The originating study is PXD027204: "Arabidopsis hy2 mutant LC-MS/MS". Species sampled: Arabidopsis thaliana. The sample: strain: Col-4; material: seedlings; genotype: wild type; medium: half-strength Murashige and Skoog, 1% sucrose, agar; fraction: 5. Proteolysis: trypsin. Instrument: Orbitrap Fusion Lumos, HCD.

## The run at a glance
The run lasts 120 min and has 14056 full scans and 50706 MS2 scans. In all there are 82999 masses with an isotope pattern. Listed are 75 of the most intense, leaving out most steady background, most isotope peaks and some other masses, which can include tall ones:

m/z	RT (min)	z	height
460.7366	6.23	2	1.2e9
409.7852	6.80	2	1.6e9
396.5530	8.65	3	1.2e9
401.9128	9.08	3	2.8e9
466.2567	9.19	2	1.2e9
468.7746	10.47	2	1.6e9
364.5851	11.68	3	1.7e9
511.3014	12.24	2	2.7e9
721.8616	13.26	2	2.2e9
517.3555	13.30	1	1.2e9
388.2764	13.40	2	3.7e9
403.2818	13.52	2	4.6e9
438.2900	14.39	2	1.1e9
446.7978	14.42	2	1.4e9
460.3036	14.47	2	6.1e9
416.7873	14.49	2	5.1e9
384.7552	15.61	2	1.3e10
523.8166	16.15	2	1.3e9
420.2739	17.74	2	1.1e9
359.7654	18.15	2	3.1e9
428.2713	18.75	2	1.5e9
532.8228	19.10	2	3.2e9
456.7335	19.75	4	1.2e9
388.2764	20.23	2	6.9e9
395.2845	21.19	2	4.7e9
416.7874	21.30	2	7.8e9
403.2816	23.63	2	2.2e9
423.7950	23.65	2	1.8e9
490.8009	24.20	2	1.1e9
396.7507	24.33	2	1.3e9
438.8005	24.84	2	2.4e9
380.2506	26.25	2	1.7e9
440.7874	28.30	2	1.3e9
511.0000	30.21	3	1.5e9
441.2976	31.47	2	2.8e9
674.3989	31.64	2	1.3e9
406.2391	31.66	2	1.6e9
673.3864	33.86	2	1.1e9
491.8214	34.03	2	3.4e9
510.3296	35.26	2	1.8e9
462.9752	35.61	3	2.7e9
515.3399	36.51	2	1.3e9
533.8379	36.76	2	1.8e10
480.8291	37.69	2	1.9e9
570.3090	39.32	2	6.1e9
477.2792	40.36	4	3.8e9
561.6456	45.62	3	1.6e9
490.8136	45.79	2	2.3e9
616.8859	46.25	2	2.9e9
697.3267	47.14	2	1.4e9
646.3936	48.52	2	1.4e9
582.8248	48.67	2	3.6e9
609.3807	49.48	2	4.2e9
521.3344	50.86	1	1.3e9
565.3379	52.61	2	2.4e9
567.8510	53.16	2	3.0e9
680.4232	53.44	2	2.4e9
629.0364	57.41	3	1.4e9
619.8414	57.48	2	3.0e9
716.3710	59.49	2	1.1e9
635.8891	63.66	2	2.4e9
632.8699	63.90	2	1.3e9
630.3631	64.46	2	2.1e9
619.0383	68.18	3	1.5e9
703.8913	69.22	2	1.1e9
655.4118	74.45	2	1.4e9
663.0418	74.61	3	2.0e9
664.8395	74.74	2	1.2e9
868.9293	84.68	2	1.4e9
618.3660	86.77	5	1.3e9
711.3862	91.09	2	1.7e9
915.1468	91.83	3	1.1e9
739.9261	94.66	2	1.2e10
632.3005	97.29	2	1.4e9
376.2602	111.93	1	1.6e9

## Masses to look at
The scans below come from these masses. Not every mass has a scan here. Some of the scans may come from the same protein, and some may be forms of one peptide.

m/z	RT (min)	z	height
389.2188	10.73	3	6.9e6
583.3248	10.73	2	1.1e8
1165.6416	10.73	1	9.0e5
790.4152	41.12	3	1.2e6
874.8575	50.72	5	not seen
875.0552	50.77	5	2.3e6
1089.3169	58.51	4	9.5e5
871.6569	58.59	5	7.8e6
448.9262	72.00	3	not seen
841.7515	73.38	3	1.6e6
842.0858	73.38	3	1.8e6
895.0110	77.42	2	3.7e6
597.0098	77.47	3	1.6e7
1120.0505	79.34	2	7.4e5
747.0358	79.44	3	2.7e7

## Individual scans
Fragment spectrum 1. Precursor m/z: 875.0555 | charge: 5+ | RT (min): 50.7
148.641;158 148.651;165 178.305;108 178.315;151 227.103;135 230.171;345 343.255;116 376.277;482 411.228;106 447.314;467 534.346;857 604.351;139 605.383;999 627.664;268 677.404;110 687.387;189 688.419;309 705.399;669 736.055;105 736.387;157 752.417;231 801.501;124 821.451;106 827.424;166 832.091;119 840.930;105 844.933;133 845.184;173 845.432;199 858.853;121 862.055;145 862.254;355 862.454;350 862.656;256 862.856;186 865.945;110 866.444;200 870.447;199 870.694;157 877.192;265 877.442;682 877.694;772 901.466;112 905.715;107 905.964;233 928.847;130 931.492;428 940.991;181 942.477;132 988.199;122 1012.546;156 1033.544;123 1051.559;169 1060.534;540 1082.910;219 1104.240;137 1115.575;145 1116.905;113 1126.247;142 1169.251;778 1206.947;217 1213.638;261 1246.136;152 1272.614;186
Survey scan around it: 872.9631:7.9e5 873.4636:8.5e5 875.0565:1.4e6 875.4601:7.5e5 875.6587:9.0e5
Ions assigned: 376.28 y(1), 447.31 y(2), 534.35 y(3), 605.38 y(4), 752.42 y(5), 1033.54 y(25)^3, 1104.24 y(27)^3, 343.26 b(1), 604.35 b(4), 705.40 b(5), 931.49 b(7), 1060.53 b(8), 1272.61 b(10), 940.99 b(13)^2, 627.66 b(13)^3, 736.06 b(16)^3, 1126.25 b(28)^3, 1169.25 b(29)^3, 1206.95 b(30)^3, 688.42 y(5)-CH4SO, 801.50 y(6)-CH4SO, 687.39 b(5)-H2O, 677.40 a(5), 862.06 precursor-CH4SO^5, 227.10 int PE, 821.45 int PDHNK(tmt), 230.17 cleaved tag, 736.39 b(16)^3 isotope, 862.25 precursor-CH4SO^5 isotope, 862.45 precursor-CH4SO^5 2nd isotope, 862.66 precursor-CH4SO^5 3rd isotope
Best hit: (tmt)-LSSSTPEEPDHNK(tmt)PVEGTETATRPATNAELM(ox)ASAK(tmt) selected as M+1
Match probability: 85%
Also possible: (tmt)-LSSSTPEEPDHNK(tmt)PVEGTETATRPATN(deam)AELM(ox)ASAK(tmt) 5%
The 1 Da shift has two readings: isotope or deamidation.

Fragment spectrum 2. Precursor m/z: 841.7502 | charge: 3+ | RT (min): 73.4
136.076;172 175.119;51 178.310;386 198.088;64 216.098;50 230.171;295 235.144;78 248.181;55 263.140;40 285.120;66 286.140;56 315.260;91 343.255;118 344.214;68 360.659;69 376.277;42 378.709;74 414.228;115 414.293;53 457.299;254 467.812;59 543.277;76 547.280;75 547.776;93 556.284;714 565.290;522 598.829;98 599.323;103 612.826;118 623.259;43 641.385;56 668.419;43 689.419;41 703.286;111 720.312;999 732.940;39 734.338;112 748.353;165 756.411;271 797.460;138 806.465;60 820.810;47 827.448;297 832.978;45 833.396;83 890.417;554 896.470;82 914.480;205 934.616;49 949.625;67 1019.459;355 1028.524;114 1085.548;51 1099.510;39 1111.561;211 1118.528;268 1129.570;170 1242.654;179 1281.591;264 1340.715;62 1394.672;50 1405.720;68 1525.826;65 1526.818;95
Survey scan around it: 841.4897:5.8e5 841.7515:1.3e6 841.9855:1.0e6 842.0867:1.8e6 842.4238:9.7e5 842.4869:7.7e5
Ions assigned: 175.12 y(1), 623.26 y(5), 720.31 y(6), 360.66 y(6)^2, 833.40 y(7), 890.42 y(8), 1019.46 y(9), 1118.53 y(10), 1281.59 y(11), 1394.67 y(12), 344.21 b(1), 457.30 b(2), 641.39 b(4), 756.41 b(5), 827.45 b(6), 914.48 b(7), 1028.52 b(8), 1129.57 b(9), 1242.65 b(10), 1405.72 b(11), 703.29 y(6)-NH3, 896.47 b(7)-H2O, 1111.56 b(9)-H2O, 198.09 int NT-H2O, 216.10 int NT, 235.14 int YV-CO, 263.14 int YV, 286.14 int VEG, 136.08 immonium Y, 230.17 cleaved tag
Best hit: (tmt)-NLPSDASNTLYVEGLPSNC(cam)SR
Match probability: 99%

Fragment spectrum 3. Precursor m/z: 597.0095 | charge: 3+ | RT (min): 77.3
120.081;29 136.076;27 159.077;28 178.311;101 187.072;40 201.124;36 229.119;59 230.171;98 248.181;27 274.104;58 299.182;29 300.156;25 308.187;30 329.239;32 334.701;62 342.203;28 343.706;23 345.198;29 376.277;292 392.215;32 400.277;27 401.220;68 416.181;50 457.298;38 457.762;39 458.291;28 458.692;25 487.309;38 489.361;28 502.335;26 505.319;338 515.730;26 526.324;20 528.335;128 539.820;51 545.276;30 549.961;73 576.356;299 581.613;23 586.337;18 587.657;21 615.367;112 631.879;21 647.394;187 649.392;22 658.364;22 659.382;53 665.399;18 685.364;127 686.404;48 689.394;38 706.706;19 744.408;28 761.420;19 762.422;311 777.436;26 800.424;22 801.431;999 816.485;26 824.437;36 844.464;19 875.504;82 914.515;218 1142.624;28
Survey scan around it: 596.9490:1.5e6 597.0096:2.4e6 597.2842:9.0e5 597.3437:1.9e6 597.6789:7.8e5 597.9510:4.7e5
Ions assigned: 376.28 y(1), 505.32 y(2), 576.36 y(3), 647.39 y(4), 762.42 y(5), 875.50 y(6), 329.24 b(1), 400.28 b(2), 457.30 b(3), 528.34 b(4), 615.37 b(5), 686.40 b(6), 801.43 b(7), 914.52 b(8), 1142.62 b(10), 487.31 y(2)-H2O, 744.41 y(5)-H2O, 159.08 int AS, 187.07 int AD, 201.12 int DI-CO, 229.12 int DI, 274.10 int SAD, 300.16 int ADI, 342.20 int DIL, 230.17 cleaved tag
Best hit: (tmt)-VAGASADILDAAEK(tmt)
Match probability: 99%

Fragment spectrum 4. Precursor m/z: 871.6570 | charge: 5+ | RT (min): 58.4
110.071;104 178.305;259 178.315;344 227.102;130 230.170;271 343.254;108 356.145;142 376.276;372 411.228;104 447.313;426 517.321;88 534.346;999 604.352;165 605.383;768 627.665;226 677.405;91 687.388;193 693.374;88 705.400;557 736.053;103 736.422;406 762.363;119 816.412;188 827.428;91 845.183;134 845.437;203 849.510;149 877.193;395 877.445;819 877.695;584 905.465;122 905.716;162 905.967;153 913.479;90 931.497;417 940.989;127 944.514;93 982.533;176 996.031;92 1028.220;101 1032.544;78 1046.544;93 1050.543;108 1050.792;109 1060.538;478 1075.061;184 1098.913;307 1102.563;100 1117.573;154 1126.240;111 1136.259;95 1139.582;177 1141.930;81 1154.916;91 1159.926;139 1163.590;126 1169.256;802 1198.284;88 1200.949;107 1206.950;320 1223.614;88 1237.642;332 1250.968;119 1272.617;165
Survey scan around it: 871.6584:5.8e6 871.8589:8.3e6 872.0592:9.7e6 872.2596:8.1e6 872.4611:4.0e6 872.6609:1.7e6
Ions assigned: 376.28 y(1), 447.31 y(2), 534.35 y(3), 605.38 y(4), 736.42 y(5), 849.51 y(6), 996.03 y(17)^2, 1046.54 y(18)^2, 1075.06 y(19)^2, 1139.58 y(20)^2, 1237.64 y(22)^2, 944.51 y(23)^3, 982.53 y(24)^3, 1028.22 y(25)^3, 1098.91 y(27)^3, 1141.93 y(28)^3, 1250.97 y(31)^3, 343.25 b(1), 517.32 b(3), 604.35 b(4), 705.40 b(5), 931.50 b(7), 1060.54 b(8), 1272.62 b(10), 762.36 b(12)^2, 940.99 b(13)^2, 627.67 b(13)^3, 736.05 b(16)^3, 1102.56 b(27)^3, 1126.24 b(28)^3, 1169.26 b(29)^3, 1206.95 b(30)^3, 687.39 b(5)-H2O, 913.48 b(7)-H2O, 677.41 a(5), 1032.54 a(8), 227.10 int PE, 356.15 int PEE, 110.07 immonium H, 230.17 cleaved tag
Best hit: (tmt)-LSSSTPEEPDHNK(tmt)PVEGTETATRPATNAELMASAK(tmt)
Match probability: 99%

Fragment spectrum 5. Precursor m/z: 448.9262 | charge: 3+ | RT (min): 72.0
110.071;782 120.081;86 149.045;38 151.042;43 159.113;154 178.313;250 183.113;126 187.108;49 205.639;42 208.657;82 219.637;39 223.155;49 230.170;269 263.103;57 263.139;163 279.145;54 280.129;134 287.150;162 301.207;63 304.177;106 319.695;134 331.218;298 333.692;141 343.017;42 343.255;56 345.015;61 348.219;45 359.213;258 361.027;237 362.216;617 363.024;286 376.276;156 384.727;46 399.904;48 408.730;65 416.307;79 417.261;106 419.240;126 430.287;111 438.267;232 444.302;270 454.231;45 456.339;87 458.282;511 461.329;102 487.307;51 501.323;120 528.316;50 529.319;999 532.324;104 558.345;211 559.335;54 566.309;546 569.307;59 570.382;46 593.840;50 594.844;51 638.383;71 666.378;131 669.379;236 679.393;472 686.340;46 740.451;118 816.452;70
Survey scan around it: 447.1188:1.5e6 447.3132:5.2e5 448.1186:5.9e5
Ions assigned: 263.14 y(2), 419.24 y(3), 566.31 y(4), 679.39 y(5), 816.45 y(6), 408.73 y(6)^2, 359.21 b(1), 458.28 b(2), 529.32 b(3), 666.38 b(4), 333.69 b(4)^2, 331.22 a(1), 430.29 a(2), 501.32 a(3), 638.38 a(4), 304.18 int FR, 417.26 int IFR, 110.07 immonium H, 120.08 immonium F, 230.17 cleaved tag
Best hit: (tmt)-EVAHIFRPF
Match probability: 99%

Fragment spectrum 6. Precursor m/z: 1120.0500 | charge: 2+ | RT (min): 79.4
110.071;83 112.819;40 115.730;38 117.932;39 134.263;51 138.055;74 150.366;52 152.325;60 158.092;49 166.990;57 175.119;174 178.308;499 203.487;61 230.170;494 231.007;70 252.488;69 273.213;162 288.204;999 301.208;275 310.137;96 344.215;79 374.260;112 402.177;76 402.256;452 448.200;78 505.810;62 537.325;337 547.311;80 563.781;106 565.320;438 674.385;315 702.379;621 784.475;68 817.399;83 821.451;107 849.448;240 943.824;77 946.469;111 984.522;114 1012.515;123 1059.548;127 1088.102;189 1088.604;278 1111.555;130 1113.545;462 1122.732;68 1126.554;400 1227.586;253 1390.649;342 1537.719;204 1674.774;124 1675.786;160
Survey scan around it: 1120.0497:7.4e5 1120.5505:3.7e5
Ions assigned: 175.12 y(1), 288.20 y(2), 817.40 y(6), 1113.55 y(9), 1227.59 y(10), 1390.65 y(11), 1537.72 y(12), 1674.77 y(13), 301.21 b(1), 402.26 b(2), 565.32 b(3), 702.38 b(4), 849.45 b(5), 1012.52 b(6), 1126.55 b(7), 158.09 y(1)-NH3, 547.31 b(3)-H2O, 273.21 a(1), 374.26 a(2), 537.33 a(3), 674.39 a(4), 821.45 a(5), 984.52 a(6), 402.18 int TYH, 448.20 int YHF, 110.07 immonium H, 230.17 cleaved tag, 1675.79 y(13) isotope
Best hit: (tmt)-ATYHFYNPAQNNWDLR
Match probability: 99%

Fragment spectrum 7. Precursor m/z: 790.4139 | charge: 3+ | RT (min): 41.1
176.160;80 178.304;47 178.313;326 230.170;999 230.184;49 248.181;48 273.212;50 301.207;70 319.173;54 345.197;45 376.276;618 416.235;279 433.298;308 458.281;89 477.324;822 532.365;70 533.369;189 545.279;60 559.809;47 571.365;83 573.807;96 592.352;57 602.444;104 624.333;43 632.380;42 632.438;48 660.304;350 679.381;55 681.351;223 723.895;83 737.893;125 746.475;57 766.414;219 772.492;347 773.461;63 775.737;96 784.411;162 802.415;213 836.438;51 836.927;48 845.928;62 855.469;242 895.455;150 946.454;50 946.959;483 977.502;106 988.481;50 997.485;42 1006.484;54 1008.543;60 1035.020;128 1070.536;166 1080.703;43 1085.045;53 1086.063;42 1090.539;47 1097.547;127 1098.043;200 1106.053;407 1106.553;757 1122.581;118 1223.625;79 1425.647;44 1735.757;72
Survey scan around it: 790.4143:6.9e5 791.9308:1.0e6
Ions assigned: 376.28 y(1), 477.32 y(2), 592.35 y(3), 679.38 y(4), 766.41 y(5), 895.46 y(6), 1008.54 y(7), 1122.58 y(8), 1223.63 y(9), 855.47 y(11)^2, 977.50 y(13)^2, 1035.02 y(14)^2, 301.21 b(1), 416.24 b(2), 545.28 b(3), 660.30 b(4), 573.81 b(6)^2, 624.33 b(7)^2, 681.35 b(8)^2, 737.89 b(9)^2, 802.42 b(10)^2, 845.93 b(11)^2, 946.96 b(13)^2, 997.49 b(14)^2, 836.93 b(11)-H2O^2, 988.48 b(14)-H2O^2, 273.21 a(1), 784.41 precursor-H2O^3, 230.17 cleaved tag
Best hit: (tmt)-ADEDEK(tmt)TNLESSDTK(tmt)
Match probability: 99%

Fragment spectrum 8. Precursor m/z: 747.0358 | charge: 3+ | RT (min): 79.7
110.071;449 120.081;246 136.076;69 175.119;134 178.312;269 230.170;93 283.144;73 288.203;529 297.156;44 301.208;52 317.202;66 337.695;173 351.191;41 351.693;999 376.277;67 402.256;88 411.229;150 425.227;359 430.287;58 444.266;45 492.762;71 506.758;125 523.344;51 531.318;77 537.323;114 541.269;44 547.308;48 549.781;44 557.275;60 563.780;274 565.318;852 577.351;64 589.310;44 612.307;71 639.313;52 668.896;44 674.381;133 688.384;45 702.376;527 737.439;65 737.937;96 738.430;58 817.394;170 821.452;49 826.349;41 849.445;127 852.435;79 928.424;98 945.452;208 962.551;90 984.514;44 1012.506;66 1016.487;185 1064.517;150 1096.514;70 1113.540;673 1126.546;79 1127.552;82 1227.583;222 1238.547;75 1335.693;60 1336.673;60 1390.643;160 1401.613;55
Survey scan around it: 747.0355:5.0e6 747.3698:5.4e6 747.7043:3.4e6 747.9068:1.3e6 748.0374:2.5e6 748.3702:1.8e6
Same neutral mass as scan 6, in a different charge state and at about the same time. Shared peaks include scan 6's b(6), b(7), y(1), y(2), y(6), y(9), y(10) and y(11).
Ions assigned: 175.12 y(1), 288.20 y(2), 589.31 y(4), 817.39 y(6), 945.45 y(7), 1016.49 y(8), 1113.54 y(9), 557.28 y(9)^2, 1227.58 y(10), 1390.64 y(11), 301.21 b(1), 402.26 b(2), 565.32 b(3), 702.38 b(4), 351.69 b(4)^2, 849.45 b(5), 425.23 b(5)^2, 1012.51 b(6), 506.76 b(6)^2, 1126.55 b(7), 563.78 b(7)^2, 612.31 b(8)^2, 928.42 y(7)-NH3, 1096.51 y(9)-NH3, 547.31 b(3)-H2O, 639.31 b(9)-NH3^2, 537.32 a(3), 674.38 a(4), 821.45 a(5), 984.51 a(6), 297.16 int PAQ, 110.07 immonium H, 120.08 immonium F, 136.08 immonium Y, 230.17 cleaved tag, 1127.55 b(7) isotope
Best hit: (tmt)-ATYHFYNPAQNNWDLR
Match probability: 99%

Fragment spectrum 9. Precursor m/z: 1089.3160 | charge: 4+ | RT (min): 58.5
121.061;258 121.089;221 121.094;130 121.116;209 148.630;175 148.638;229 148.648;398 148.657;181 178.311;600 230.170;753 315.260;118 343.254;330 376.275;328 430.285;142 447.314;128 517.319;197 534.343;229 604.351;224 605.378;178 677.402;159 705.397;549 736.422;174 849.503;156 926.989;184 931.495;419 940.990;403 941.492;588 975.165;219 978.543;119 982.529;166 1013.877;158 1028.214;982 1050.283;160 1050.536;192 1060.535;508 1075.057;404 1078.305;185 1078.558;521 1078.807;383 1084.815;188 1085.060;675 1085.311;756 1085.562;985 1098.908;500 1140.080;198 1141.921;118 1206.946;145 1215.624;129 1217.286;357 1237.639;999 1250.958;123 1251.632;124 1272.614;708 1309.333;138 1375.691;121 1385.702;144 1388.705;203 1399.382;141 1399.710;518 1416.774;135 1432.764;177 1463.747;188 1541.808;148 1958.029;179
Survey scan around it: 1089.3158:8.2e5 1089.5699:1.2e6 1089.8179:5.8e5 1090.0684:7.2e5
The same neutral mass as scan 4, at another charge and at about the same time. The peaks in common include scan 4's y(5), y(6), y(19)^2, y(22)^2, y(24)^3, y(25)^3, y(27)^3 and y(28)^3.
Ions assigned: 376.28 y(1), 447.31 y(2), 534.34 y(3), 605.38 y(4), 736.42 y(5), 849.50 y(6), 978.54 y(7), 1432.76 y(12), 1075.06 y(19)^2, 1237.64 y(22)^2, 982.53 y(24)^3, 1541.81 y(25)^2, 1028.21 y(25)^3, 1098.91 y(27)^3, 1141.92 y(28)^3, 1217.29 y(30)^3, 343.25 b(1), 430.29 b(2), 517.32 b(3), 604.35 b(4), 705.40 b(5), 931.50 b(7), 1060.54 b(8), 1272.61 b(10), 940.99 b(13)^2, 1206.95 b(30)^3, 315.26 a(1), 677.40 a(5), 1084.82 precursor-H2O^4, 1085.06 precursor-NH3^4, 230.17 cleaved tag, 941.49 b(13)^2 isotope, 1085.31 precursor-NH3^4 isotope, 1085.56 precursor-NH3^4 2nd isotope
Best hit: (tmt)-LSSSTPEEPDHNK(tmt)PVEGTETATRPATNAELMASAK(tmt)
Match probability: 99%

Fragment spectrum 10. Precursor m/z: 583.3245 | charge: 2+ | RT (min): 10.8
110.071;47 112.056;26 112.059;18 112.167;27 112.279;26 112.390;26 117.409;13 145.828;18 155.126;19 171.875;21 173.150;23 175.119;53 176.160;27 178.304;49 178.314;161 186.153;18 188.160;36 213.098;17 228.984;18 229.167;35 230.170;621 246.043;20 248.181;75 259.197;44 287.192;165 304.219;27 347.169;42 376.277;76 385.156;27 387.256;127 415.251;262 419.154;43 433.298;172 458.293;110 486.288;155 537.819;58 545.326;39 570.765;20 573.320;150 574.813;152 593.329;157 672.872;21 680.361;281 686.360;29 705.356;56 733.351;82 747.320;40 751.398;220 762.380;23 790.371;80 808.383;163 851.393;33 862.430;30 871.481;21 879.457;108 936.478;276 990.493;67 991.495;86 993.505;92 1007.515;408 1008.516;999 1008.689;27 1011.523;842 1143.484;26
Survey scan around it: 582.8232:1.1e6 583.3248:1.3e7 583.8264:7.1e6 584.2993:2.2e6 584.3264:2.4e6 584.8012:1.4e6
Ions assigned: 376.28 y(1), 433.30 y(2), 593.33 y(3), 680.36 y(4), 751.40 y(5), 879.46 y(6), 287.19 b(1), 415.25 b(2), 486.29 b(3), 573.32 b(4), 733.35 b(5), 790.37 b(6), 862.43 y(6)-NH3, 259.20 a(1), 387.26 a(2), 458.29 a(3), 545.33 a(4), 705.36 a(5), 762.38 a(6), 574.81 precursor-NH3^2, 230.17 cleaved tag
Best hit: (tmt)-GQASC(cam)GK(tmt)
Match probability: 99%

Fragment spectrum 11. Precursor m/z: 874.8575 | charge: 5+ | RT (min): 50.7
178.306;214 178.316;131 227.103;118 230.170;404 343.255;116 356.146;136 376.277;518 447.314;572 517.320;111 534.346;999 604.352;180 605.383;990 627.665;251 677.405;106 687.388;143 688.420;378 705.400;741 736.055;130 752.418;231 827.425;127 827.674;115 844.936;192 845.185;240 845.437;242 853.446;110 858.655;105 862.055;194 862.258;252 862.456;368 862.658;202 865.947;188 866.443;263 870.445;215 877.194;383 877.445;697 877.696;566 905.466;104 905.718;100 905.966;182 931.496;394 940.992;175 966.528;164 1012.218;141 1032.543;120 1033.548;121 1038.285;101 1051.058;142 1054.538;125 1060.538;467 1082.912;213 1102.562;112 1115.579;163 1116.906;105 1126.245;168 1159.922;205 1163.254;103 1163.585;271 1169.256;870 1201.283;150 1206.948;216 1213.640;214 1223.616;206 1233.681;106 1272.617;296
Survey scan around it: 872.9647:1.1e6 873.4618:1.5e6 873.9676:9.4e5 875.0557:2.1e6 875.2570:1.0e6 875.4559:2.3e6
Compared with scan 4, this peptide measures about 16.00 Da heavier. Recurring here: scan 4's b(27)^3, b(28)^3, b(29)^3, b(30)^3, y(1), y(2), y(3) and y(4). Shifted by that mass, divided by the ion's charge: that scan's y(5) to 752.42, y(25)^3 to 1033.55.
Ions assigned: 376.28 y(1), 447.31 y(2), 534.35 y(3), 605.38 y(4), 752.42 y(5), 1033.55 y(25)^3, 343.26 b(1), 517.32 b(3), 604.35 b(4), 705.40 b(5), 931.50 b(7), 1060.54 b(8), 1272.62 b(10), 940.99 b(13)^2, 627.67 b(13)^3, 736.06 b(16)^3, 1102.56 b(27)^3, 1126.25 b(28)^3, 1169.26 b(29)^3, 1206.95 b(30)^3, 688.42 y(5)-CH4SO, 687.39 b(5)-H2O, 677.41 a(5), 1032.54 a(8), 862.06 precursor-CH4SO^5, 227.10 int PE, 356.15 int PEE, 230.17 cleaved tag, 862.26 precursor-CH4SO^5 isotope, 862.46 precursor-CH4SO^5 2nd isotope, 862.66 precursor-CH4SO^5 3rd isotope
Best hit: (tmt)-LSSSTPEEPDHNK(tmt)PVEGTETATRPATNAELM(ox)ASAK(tmt)
Match probability: 99%

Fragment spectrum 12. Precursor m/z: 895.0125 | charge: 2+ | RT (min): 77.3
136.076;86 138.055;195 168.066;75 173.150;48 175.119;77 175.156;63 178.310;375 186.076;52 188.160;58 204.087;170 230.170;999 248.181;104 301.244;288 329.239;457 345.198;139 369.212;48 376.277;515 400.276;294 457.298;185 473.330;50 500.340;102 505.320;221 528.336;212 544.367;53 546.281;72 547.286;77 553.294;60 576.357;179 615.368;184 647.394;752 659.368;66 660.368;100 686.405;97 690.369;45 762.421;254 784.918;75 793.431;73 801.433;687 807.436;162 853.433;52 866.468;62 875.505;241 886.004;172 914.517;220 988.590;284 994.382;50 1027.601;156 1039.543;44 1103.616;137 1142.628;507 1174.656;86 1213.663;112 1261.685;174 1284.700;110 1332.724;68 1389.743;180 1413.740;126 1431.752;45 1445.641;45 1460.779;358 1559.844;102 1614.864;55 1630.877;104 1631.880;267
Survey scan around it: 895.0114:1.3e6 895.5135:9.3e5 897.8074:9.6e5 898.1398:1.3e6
The same neutral mass as scan 3, at another charge and at about the same time. Shared peaks include that scan's b(8), b(10), y(1), y(2), y(3), y(4), y(5) and y(6).
Ions assigned: 376.28 y(1), 505.32 y(2), 576.36 y(3), 647.39 y(4), 762.42 y(5), 875.51 y(6), 988.59 y(7), 1103.62 y(8), 1174.66 y(9), 1261.69 y(10), 1332.72 y(11), 1389.74 y(12), 1460.78 y(13), 329.24 b(1), 400.28 b(2), 457.30 b(3), 528.34 b(4), 615.37 b(5), 686.41 b(6), 801.43 b(7), 914.52 b(8), 1027.60 b(9), 1142.63 b(10), 1213.66 b(11), 1284.70 b(12), 1413.74 b(13), 301.24 a(1), 500.34 a(4), 886.00 precursor-H2O^2, 230.17 cleaved tag
Best hit: (tmt)-VAGASADILDAAEK(tmt)
Match probability: 99%

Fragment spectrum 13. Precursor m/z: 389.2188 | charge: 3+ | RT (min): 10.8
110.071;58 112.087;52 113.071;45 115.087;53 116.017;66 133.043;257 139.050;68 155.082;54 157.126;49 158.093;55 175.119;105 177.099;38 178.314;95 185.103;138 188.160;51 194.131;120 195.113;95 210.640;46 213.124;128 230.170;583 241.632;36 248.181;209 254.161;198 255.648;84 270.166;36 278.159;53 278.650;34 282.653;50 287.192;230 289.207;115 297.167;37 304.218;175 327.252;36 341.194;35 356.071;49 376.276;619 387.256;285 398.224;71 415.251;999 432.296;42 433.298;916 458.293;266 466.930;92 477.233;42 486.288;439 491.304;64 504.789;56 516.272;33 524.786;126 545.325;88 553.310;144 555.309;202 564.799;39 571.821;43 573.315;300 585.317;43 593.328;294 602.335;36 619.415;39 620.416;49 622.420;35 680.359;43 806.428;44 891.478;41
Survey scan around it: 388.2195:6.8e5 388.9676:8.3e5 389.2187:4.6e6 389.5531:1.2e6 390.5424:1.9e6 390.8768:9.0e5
Same neutral mass as scan 10, at another charge and at about the same time. Shared peaks include scan 10's b(1), b(2), b(3), b(4), y(1), y(2), y(3) and y(4).
Ions assigned: 376.28 y(1), 433.30 y(2), 593.33 y(3), 297.17 y(3)^2, 680.36 y(4), 287.19 b(1), 415.25 b(2), 486.29 b(3), 573.32 b(4), 398.22 b(2)-NH3, 555.31 b(4)-H2O, 387.26 a(2), 458.29 a(3), 545.33 a(4), 133.04 immonium C(cam), 230.17 cleaved tag
Best hit: (tmt)-GQASC(cam)GK(tmt)
Match probability: 99%

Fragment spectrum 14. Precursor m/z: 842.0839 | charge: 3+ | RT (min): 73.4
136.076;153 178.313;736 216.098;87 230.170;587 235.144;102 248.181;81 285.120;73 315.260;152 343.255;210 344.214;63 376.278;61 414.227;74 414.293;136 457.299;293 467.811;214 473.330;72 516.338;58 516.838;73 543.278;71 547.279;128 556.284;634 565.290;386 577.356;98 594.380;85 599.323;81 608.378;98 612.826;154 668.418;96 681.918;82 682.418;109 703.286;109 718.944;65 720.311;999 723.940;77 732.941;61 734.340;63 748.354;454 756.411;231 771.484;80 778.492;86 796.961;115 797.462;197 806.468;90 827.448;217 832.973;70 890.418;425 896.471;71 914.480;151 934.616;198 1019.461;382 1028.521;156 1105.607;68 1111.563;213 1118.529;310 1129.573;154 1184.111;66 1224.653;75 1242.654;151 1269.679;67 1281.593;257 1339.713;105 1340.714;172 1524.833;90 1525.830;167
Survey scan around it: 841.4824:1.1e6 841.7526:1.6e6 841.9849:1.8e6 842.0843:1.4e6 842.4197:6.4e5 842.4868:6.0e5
Ions assigned: 720.31 y(6), 890.42 y(8), 1019.46 y(9), 1118.53 y(10), 1281.59 y(11), 344.21 b(1), 457.30 b(2), 756.41 b(5), 827.45 b(6), 914.48 b(7), 1028.52 b(8), 1129.57 b(9), 1242.65 b(10), 703.29 y(6)-NH3, 896.47 b(7)-H2O, 1111.56 b(9)-H2O, 1224.65 b(10)-H2O, 216.10 int NT, 136.08 immonium Y, 230.17 cleaved tag
Best hit: (tmt)-NLPSDASNTLYVEGLPSNC(cam)SR selected as M+1
Match probability: 99%

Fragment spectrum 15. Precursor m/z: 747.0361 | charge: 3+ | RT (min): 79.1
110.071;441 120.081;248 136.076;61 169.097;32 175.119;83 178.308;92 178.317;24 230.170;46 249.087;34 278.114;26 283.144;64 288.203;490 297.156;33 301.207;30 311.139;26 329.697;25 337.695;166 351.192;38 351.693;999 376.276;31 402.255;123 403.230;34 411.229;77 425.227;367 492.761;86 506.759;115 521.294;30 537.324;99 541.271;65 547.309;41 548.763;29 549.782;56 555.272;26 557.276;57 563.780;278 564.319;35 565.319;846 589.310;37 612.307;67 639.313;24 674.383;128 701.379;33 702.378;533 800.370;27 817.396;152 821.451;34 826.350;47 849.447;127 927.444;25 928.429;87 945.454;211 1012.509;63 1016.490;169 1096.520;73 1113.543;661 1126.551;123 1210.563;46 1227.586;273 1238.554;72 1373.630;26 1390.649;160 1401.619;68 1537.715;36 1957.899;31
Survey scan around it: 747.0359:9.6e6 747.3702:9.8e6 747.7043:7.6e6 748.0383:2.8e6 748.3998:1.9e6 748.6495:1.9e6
The same precursor as scan 8. Shared peaks include scan 8's y(4), y(6), y(7), y(8), y(9), y(9)^2, y(10) and y(11).
Ions assigned: 175.12 y(1), 288.20 y(2), 403.23 y(3), 589.31 y(4), 817.40 y(6), 945.45 y(7), 1016.49 y(8), 1113.54 y(9), 557.28 y(9)^2, 1227.59 y(10), 1390.65 y(11), 1537.72 y(12), 301.21 b(1), 402.26 b(2), 565.32 b(3), 702.38 b(4), 351.69 b(4)^2, 849.45 b(5), 425.23 b(5)^2, 1012.51 b(6), 506.76 b(6)^2, 1126.55 b(7), 563.78 b(7)^2, 612.31 b(8)^2, 800.37 y(6)-NH3, 927.44 y(7)-H2O, 928.43 y(7)-NH3, 1096.52 y(9)-NH3, 548.76 y(9)-NH3^2, 1210.56 y(10)-NH3, 1373.63 y(11)-NH3, 547.31 b(3)-H2O, 555.27 b(7)-NH3^2, 639.31 b(9)-NH3^2, 537.32 a(3), 674.38 a(4), 821.45 a(5), 169.10 int PA, 278.11 int YN, 283.14 int FY-CO, 297.16 int PAQ, 311.14 int FY, 110.07 immonium H, 120.08 immonium F, 136.08 immonium Y, 230.17 cleaved tag
Best hit: (tmt)-ATYHFYNPAQNNWDLR
Match probability: 99%

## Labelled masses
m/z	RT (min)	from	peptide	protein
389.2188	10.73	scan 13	(tmt)-GQASC(cam)GK(tmt)	HEL
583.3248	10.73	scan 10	(tmt)-GQASC(cam)GK(tmt)	HEL
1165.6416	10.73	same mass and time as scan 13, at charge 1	(tmt)-GQASC(cam)GK(tmt)	HEL
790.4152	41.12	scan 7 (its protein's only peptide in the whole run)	(tmt)-ADEDEK(tmt)TNLESSDTK(tmt)	At2g28450 (rests on one peptide)
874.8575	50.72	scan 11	(tmt)-LSSSTPEEPDHNK(tmt)PVEGTETATRPATNAELM(ox)ASAK(tmt)	At1g13930
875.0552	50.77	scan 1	(tmt)-LSSSTPEEPDHNK(tmt)PVEGTETATRPATNAELM(ox)ASAK(tmt) selected as M+1	At1g13930
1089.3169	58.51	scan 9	(tmt)-LSSSTPEEPDHNK(tmt)PVEGTETATRPATNAELMASAK(tmt)	At1g13930
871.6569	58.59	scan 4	(tmt)-LSSSTPEEPDHNK(tmt)PVEGTETATRPATNAELMASAK(tmt)	At1g13930
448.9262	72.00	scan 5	(tmt)-EVAHIFRPF	NSRA
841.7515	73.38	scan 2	(tmt)-NLPSDASNTLYVEGLPSNC(cam)SR	NSRA
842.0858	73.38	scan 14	(tmt)-NLPSDASNTLYVEGLPSNC(cam)SR selected as M+1	NSRA
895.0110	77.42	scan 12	(tmt)-VAGASADILDAAEK(tmt)	At1g13930
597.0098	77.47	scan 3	(tmt)-VAGASADILDAAEK(tmt)	At1g13930
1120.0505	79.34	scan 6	(tmt)-ATYHFYNPAQNNWDLR	HEL
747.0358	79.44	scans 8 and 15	(tmt)-ATYHFYNPAQNNWDLR	HEL

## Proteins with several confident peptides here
- Scans 1, 3, 4, 9, 11 and 12: 2 peptides of Nodulin-related protein 2 (At1g13930, Q9XI93). These scans cover residues 11-45 and 67-80 of its 155 residues.
- Scans 2, 5 and 14: 2 peptides of Nuclear speckle RNA-binding protein A (NSRA, A1A6K6). These scans cover residues 129-149 and 151-159 of its 233 residues.
- Scans 6, 8, 10, 13 and 15: 2 peptides of Hevein-like preproprotein (HEL, P43082). These scans cover residues 79-94 and 128-134 of its 212 residues.